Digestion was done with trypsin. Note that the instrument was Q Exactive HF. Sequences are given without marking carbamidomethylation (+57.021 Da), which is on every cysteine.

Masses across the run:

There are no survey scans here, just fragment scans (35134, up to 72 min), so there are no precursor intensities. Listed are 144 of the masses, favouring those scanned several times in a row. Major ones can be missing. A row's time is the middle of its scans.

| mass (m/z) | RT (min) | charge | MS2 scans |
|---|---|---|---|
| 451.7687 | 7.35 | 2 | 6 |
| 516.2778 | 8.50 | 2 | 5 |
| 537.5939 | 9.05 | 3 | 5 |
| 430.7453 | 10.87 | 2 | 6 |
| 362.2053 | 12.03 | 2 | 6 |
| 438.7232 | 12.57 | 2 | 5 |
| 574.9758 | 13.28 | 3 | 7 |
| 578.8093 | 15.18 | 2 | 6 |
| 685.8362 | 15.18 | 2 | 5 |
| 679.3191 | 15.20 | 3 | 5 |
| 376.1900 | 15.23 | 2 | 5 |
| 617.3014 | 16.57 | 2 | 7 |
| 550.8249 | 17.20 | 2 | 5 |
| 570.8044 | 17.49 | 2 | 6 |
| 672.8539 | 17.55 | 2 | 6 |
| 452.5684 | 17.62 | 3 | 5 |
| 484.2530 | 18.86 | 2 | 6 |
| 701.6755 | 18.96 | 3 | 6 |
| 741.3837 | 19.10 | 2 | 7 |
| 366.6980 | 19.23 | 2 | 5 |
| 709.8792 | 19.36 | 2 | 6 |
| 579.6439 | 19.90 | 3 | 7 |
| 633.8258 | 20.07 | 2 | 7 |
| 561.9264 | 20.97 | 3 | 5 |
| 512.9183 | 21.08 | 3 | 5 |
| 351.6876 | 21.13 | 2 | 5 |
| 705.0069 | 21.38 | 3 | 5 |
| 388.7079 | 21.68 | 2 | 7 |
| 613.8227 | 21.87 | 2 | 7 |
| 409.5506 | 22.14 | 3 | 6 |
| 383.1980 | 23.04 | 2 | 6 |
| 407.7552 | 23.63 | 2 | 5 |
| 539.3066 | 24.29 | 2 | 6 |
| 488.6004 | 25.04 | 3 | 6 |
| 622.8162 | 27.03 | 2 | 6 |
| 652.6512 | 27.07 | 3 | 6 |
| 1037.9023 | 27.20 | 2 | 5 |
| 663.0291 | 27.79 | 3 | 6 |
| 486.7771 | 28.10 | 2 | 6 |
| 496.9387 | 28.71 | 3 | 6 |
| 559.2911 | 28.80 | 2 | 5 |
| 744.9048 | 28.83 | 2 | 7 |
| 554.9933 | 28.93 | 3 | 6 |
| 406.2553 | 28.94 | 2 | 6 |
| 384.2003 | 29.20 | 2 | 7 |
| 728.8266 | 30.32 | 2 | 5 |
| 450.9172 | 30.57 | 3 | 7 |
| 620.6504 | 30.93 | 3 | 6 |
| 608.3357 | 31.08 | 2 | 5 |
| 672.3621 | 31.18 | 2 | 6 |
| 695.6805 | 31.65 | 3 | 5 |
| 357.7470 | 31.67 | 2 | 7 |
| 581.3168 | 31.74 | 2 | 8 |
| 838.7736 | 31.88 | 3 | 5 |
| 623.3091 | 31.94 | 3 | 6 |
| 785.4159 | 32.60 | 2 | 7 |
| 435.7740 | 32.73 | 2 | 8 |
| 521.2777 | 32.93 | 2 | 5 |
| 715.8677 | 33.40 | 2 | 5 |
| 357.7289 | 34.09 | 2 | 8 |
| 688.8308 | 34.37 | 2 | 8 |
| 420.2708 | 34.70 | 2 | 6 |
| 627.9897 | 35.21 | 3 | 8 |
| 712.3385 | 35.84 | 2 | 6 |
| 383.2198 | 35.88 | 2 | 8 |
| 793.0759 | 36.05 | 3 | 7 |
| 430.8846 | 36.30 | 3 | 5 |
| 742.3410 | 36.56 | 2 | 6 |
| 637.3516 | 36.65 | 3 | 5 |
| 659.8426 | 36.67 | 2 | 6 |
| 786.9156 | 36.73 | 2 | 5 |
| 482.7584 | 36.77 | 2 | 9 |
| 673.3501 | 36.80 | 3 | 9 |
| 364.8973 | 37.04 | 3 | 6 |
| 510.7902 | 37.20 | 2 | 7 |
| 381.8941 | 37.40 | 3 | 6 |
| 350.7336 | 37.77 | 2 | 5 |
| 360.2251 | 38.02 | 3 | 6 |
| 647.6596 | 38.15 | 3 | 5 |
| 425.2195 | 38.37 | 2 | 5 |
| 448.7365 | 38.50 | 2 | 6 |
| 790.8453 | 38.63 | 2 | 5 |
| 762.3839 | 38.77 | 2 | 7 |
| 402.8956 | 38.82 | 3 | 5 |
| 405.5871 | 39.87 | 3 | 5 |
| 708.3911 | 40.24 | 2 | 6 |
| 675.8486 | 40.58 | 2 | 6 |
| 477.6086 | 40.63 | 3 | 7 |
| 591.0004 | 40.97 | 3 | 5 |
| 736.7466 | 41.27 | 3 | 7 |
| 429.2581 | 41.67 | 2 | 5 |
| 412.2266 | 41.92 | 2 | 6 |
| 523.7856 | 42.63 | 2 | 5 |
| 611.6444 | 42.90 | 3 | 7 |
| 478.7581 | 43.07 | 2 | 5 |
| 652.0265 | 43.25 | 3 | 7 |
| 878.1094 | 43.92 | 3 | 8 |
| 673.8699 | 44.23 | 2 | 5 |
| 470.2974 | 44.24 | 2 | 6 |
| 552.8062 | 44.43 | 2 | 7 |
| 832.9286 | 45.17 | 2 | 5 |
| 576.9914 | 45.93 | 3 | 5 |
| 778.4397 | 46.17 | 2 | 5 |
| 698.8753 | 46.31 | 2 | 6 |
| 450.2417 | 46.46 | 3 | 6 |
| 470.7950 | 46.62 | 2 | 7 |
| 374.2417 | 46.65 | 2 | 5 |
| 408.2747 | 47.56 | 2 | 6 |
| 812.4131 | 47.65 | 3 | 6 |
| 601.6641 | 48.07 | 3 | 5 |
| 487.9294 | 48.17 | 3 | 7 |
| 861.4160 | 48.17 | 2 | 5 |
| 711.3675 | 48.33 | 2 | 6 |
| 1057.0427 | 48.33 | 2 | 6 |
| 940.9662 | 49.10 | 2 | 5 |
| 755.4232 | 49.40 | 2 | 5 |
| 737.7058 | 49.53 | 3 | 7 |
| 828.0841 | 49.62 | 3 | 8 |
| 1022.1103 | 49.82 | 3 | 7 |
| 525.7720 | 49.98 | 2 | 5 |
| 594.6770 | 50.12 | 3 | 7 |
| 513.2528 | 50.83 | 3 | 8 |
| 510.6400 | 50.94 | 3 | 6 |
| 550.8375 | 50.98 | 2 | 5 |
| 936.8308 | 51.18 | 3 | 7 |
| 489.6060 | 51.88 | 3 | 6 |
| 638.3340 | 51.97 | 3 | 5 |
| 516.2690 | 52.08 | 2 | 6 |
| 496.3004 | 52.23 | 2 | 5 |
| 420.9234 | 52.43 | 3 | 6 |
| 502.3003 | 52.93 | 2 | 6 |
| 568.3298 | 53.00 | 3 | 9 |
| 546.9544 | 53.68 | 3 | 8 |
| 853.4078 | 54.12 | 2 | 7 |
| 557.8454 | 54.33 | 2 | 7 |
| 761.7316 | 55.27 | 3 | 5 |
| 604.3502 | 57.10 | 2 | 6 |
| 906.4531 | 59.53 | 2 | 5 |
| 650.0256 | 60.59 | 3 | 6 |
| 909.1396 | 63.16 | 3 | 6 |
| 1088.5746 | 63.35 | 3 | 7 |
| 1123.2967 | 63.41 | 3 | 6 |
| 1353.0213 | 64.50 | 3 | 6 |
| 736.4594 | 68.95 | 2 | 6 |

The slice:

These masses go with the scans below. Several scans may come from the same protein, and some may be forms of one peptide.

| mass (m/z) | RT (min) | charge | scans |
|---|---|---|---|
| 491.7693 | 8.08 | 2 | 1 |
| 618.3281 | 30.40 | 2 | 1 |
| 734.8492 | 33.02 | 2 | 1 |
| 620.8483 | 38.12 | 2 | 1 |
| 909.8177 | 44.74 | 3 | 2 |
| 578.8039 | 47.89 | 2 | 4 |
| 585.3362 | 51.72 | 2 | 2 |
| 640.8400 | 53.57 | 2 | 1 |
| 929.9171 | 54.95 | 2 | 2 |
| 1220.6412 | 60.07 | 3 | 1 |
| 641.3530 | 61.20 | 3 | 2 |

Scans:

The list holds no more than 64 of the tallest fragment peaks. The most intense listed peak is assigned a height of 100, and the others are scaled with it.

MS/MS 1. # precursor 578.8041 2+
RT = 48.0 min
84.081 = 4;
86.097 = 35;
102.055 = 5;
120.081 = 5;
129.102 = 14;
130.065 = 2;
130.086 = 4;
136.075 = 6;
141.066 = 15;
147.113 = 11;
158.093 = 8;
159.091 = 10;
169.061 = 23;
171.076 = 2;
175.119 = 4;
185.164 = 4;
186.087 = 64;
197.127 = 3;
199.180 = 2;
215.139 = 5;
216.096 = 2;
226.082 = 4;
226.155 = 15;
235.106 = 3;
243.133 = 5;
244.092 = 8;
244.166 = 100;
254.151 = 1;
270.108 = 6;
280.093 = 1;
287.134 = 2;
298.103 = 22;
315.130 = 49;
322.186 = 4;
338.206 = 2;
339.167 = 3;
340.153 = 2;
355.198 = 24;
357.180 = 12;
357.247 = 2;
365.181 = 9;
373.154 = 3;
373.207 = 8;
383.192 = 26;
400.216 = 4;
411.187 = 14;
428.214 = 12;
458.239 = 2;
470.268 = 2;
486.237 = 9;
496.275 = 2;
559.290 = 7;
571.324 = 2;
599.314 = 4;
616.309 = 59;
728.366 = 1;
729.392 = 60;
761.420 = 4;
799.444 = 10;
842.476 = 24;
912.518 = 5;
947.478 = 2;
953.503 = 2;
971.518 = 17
Peaks accounted for:
147.113,y1+
729.392,y5+
842.476,y6+
971.518,y7+
186.087,b2+
315.130,b3+
428.214,b4+
129.102,y1-H2O+
130.086,y1-NH3+
953.503,y7-H2O+
169.061,b2-NH3+
298.103,b3-NH3+
411.187,b4-NH3+
158.093,a2+
287.134,a3+
400.216,a4+
215.139,int. EI-CO
243.133,int. EI
84.081,K-NH3 immonium
86.097,L/I immonium
102.055,E immonium
136.075,Y immonium
Putative peptide: QGEIKQYYK - 90%

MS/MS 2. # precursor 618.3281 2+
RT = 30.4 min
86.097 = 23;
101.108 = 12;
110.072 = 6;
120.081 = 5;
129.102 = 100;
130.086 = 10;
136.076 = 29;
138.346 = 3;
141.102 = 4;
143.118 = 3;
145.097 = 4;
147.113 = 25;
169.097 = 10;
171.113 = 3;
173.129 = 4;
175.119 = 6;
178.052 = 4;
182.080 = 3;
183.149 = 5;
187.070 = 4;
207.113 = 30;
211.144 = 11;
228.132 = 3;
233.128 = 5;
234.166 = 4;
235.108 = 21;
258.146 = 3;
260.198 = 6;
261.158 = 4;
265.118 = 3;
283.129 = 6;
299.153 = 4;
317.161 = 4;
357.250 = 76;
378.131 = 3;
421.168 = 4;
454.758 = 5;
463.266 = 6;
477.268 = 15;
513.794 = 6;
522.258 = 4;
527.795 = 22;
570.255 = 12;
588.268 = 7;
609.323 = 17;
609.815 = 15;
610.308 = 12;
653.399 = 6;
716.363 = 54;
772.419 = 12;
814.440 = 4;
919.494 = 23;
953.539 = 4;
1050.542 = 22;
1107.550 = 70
Peaks accounted for:
182.080,y1+
283.129,y2+
772.419,y6+
919.494,y7+
1050.542,y8+
1107.550,y9+
317.161,b3+
953.539,b8+
477.268,b8++
527.795,b9++
265.118,y2-H2O+
169.097,b2-NH3+
299.153,b3-H2O+
101.108,a1+
609.323,prec-H2O++
609.815,prec-NH3++
120.081,F immonium
136.076,Y immonium
Putative peptide: KGMFVK[+42.0470]GYTY - 85%; or none of these - 15%

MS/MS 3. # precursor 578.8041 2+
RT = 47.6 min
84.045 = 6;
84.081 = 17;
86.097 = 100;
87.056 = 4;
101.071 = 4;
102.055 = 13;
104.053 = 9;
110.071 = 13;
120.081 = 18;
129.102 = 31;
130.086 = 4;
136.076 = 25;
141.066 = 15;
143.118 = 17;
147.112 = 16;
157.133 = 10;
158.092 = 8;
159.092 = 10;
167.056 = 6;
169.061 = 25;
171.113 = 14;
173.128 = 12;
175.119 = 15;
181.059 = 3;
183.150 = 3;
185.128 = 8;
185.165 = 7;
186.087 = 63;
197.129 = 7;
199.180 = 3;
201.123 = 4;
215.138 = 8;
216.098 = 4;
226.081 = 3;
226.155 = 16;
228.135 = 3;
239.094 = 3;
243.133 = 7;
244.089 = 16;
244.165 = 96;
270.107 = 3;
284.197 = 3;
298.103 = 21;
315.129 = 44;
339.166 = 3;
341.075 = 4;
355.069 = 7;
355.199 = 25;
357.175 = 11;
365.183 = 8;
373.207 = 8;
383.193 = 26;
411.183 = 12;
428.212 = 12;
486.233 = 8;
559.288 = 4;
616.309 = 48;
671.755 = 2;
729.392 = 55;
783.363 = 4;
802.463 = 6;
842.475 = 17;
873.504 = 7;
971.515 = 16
Same precursor as scan 1 and at about the same time. Shared peaks include scan 1's b2+, b3+, b4+, y1+, y5+, y6+ and y7+.
Peaks accounted for:
147.112,y1+
729.392,y5+
842.475,y6+
971.515,y7+
186.087,b2+
315.129,b3+
428.212,b4+
129.102,y1-H2O+
130.086,y1-NH3+
169.061,b2-NH3+
298.103,b3-NH3+
411.183,b4-NH3+
101.071,a1+
158.092,a2+
215.138,int. EI-CO
243.133,int. EI
84.045,E-H2O immonium
84.081,K-NH3 immonium
86.097,L/I immonium
102.055,E immonium
136.076,Y immonium
Putative peptide: QGEIKQYYK - 90%

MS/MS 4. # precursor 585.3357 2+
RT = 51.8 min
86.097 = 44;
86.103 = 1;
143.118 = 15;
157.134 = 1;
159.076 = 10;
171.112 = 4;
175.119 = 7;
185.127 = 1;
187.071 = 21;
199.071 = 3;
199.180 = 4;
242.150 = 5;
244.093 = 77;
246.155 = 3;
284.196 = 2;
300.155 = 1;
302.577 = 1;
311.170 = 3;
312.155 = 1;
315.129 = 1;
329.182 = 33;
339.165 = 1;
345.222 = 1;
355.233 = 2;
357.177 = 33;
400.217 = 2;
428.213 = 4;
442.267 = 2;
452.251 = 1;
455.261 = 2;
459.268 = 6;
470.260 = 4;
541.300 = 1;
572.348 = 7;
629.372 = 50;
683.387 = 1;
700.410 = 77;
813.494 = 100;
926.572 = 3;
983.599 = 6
Peaks accounted for: -
Putative peptide: unassigned

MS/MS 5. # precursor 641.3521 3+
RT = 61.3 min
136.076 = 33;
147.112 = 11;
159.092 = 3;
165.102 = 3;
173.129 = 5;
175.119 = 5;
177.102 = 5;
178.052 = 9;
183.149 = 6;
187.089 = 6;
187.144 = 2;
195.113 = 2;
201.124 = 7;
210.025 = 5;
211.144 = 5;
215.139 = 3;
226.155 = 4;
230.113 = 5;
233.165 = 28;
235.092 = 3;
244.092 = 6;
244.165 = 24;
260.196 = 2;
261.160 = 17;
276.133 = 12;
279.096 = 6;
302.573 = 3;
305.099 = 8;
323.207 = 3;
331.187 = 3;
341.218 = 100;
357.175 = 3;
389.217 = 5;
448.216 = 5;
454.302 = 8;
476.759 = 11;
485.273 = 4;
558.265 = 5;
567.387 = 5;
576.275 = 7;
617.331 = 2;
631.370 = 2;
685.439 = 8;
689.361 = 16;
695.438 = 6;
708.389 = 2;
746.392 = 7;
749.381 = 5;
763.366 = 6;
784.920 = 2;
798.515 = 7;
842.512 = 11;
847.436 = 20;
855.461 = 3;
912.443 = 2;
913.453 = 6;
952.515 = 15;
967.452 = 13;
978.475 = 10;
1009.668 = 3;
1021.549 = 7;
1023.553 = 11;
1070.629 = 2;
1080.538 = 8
Peaks accounted for:
147.112,y1+
244.165,y2+
341.218,y3+
454.302,y4+
567.387,y5+
695.438,y6+
842.512,y7+
1070.629,y9+
448.216,b4+
576.275,b5+
689.361,b6+
967.452,b8+
1080.538,b9+
226.155,y2-H2O+
323.207,y3-H2O+
187.089,b2-H2O+
558.265,b5-H2O+
177.102,a2+
183.149,int. LP-CO
195.113,int. PP
211.144,int. LP
233.165,int. IF-CO
244.092,int. DQ
261.160,int. IF
276.133,int. FQ
279.096,int. YD
357.175,int. DQI
389.217,int. IFQ
485.273,int. KDQI
136.076,Y immonium
Putative peptide: GFKDQIYDIFQLLPPK - 99%

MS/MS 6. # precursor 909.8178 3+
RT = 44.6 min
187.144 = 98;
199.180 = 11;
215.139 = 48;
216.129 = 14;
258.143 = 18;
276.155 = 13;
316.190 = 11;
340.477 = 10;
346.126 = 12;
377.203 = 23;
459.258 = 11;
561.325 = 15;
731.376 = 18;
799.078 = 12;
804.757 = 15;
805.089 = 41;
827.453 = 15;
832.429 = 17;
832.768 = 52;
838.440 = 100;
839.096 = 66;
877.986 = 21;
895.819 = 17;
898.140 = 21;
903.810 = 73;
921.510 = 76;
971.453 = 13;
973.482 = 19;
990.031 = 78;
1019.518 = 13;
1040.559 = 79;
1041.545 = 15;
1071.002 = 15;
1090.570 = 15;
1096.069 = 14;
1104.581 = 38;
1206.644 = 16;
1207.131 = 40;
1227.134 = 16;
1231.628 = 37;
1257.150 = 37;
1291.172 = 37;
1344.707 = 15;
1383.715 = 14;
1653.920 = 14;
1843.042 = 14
Peaks accounted for:
1231.628,y12+
1344.707,y13+
1653.920,y16+
827.453,y16++
877.986,y17++
921.510,y18++
990.031,y19++
1040.559,y20++
1104.581,y21++
1206.644,y23++
804.757,y23+++
1257.150,y24++
838.440,y24+++
215.139,b2+
316.190,b3+
973.482,b9+
1383.715,b13+
1291.172,b25++
1096.069,y21-NH3++
731.376,b7-H2O+
187.144,a2+
903.810,prec-H2O+++
805.089,y23+++ isotope
Putative peptide: TITGFQTHSTPVLLAAGERAELATDK - 90%

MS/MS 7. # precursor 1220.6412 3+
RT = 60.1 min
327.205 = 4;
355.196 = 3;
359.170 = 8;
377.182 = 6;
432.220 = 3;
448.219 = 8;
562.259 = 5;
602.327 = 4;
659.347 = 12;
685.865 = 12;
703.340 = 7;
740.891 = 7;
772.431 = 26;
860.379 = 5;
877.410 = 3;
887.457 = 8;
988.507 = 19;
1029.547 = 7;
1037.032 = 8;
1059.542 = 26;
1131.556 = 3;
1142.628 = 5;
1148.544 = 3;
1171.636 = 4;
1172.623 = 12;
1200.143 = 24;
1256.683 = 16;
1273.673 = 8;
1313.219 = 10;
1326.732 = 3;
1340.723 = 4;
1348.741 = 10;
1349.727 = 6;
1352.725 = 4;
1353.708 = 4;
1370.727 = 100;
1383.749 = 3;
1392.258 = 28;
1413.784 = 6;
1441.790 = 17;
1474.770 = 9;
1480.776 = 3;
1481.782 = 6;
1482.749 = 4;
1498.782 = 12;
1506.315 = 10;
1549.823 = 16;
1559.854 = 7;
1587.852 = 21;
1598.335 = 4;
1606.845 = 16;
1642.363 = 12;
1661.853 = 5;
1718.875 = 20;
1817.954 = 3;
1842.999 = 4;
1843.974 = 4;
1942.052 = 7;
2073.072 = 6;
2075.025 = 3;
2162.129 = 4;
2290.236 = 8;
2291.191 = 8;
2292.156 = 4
Peaks accounted for:
432.220,y3+
988.507,y9+
1059.542,y10+
1172.623,y11+
1273.673,y12+
1370.727,y13+
685.865,y13++
1498.782,y14+
1661.853,y15+
1718.875,y16+
1817.954,y17+
2073.072,y20+
1037.032,y20++
1171.636,y22++
1200.143,y23++
1256.683,y24++
1313.219,y25++
1348.741,y26++
1392.258,y27++
1441.790,y28++
1506.315,y29++
1549.823,y30++
1606.845,y31++
1642.363,y32++
377.182,b3+
448.219,b4+
562.259,b5+
877.410,b8+
1148.544,b11+
1474.770,b14+
1587.852,b15+
1842.999,b18+
1942.052,b19+
2162.129,b21+
1352.725,y13-H2O+
1353.708,y13-NH3+
1480.776,y14-H2O+
1481.782,y14-NH3+
740.891,y14-H2O++
1383.749,y27-NH3++
1598.335,y31-NH3++
359.170,b3-H2O+
860.379,b8-NH3+
1559.854,a15+
355.196,int. PSAV
Putative peptide: FTQANSEVSALLGRIPSAVGYQPTLASDLGALQER - 99%

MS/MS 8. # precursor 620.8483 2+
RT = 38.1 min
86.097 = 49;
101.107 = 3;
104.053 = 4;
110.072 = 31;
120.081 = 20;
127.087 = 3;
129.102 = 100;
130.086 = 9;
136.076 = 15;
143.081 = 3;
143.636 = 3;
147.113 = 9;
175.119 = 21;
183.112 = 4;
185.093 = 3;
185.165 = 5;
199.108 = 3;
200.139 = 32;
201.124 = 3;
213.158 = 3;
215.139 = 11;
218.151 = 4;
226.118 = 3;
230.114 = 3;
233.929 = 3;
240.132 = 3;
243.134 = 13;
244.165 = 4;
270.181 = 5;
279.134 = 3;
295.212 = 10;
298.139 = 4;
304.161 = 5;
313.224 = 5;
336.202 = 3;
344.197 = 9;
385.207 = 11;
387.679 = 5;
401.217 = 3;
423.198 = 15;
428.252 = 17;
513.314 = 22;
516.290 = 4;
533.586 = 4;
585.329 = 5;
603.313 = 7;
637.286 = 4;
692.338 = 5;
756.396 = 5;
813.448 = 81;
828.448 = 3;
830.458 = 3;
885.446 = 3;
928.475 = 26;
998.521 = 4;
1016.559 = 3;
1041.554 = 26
Peaks accounted for:
175.119,y1+
304.161,y2+
603.313,y5+
813.448,y7+
928.475,y8+
1041.554,y9+
585.329,y10++
200.139,b2+
313.224,b3+
428.252,b4+
183.112,b2-NH3+
295.212,b3-H2O+
215.139,int. LE-CO
243.134,int. LE
86.097,L/I immonium
101.107,K immonium
Putative peptide: AKLDPLGLEQ[+0.9840]R - 99%

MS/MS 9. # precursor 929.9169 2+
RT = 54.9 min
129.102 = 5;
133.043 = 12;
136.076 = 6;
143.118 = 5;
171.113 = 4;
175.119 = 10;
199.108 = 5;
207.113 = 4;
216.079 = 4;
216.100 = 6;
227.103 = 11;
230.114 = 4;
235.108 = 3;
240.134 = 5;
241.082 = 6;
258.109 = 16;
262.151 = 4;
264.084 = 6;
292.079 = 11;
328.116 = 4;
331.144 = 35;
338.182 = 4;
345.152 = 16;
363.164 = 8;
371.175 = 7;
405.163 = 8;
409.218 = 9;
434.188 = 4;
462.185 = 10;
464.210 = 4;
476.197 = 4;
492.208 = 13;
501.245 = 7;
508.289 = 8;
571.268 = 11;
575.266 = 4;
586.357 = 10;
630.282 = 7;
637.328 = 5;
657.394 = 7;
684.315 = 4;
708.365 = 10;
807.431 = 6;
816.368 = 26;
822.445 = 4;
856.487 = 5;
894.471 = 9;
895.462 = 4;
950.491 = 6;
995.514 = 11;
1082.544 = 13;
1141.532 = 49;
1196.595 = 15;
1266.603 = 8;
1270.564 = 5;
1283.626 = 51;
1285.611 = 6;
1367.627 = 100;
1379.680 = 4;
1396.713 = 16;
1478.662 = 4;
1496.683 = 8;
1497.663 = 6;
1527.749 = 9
Peaks accounted for: -
Putative peptide: unidentified

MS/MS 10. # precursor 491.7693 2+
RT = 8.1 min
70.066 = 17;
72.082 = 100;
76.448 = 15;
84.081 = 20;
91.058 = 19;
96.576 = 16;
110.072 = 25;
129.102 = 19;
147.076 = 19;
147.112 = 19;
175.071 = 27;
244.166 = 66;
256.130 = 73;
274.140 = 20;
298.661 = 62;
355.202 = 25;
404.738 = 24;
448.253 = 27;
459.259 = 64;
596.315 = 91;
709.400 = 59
Peaks accounted for:
147.112,y1+
244.166,y2+
459.259,y4+
596.315,y5+
298.661,y5++
709.400,y6+
355.202,y6++
404.738,y7++
448.253,y8++
175.071,b2+
274.140,b3+
129.102,y1-H2O+
256.130,b3-H2O+
147.076,a2+
70.066,P immonium
72.082,V immonium
84.081,K-NH3 immonium
110.072,H immonium
Putative peptide: SSVLHSQPK - 99%

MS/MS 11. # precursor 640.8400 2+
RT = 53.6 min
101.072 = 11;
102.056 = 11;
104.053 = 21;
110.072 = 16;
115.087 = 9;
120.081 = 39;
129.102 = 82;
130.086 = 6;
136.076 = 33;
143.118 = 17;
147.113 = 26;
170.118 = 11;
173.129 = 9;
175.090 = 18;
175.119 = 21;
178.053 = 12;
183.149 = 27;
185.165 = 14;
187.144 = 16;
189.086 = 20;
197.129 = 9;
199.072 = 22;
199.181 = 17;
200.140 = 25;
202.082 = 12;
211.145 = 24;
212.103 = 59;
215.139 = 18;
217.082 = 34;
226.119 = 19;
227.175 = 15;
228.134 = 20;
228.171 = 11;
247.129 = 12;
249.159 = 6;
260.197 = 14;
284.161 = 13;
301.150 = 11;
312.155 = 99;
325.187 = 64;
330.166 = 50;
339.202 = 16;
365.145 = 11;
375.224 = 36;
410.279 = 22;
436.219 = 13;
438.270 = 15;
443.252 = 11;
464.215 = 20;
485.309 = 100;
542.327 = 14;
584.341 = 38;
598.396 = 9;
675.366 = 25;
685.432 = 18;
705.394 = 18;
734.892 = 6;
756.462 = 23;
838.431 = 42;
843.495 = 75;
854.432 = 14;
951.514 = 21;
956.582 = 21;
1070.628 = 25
Peaks accounted for:
247.129,y2+
375.224,y3+
675.366,y6+
838.431,y7+
951.514,y8+
217.082,b2+
330.166,b3+
443.252,b4+
199.072,b2-H2O+
312.155,b3-H2O+
189.086,a2+
301.150,int. SNV
365.145,int. YSN
464.215,int. YSNV
136.076,Y immonium
Putative peptide: DTLLYSNVKLD - 99%
Another precursor seems to contribute: LPNISASIPQLK (2+, m/z 640.88): y1+ 147.113, b2+ 211.145, y2+ 260.197, b3+ 325.187, b4+ 438.270, y4+ 485.309, y5+ 598.396, y7+ 756.462, y8+ 843.495, y9+ 956.582, y10+ 1070.628

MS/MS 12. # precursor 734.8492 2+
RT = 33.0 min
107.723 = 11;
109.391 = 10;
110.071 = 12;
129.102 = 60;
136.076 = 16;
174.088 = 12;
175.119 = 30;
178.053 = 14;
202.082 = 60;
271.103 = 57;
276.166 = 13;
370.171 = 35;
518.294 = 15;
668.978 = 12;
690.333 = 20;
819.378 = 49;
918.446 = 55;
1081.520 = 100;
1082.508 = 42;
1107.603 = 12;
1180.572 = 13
Peaks accounted for:
175.119,y1+
276.166,y2+
518.294,y4+
690.333,y6+
819.378,y7+
918.446,y8+
1081.520,y9+
1180.572,y10+
202.082,b2+
271.103,b3-H2O+
370.171,b4-H2O+
174.088,a2+
136.076,Y immonium
Putative peptide: NSSVYVEGDIETR - 99%

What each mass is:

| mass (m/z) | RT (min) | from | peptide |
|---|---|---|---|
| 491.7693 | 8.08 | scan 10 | SSVLHSQPK |
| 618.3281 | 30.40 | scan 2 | KGMFVK[+42.0470]GYTY |
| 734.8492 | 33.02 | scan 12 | NSSVYVEGDIETR |
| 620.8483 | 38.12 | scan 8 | AKLDPLGLEQ[+0.9840]R |
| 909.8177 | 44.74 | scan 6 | TITGFQTHSTPVLLAAGERAELATDK |
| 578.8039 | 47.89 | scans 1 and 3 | QGEIKQYYK |
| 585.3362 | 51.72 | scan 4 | no label |
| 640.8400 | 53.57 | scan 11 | DTLLYSNVKLD |
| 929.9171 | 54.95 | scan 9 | no label |
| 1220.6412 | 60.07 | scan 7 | FTQANSEVSALLGRIPSAVGYQPTLASDLGALQER |
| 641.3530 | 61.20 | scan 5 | GFKDQIYDIFQLLPPK |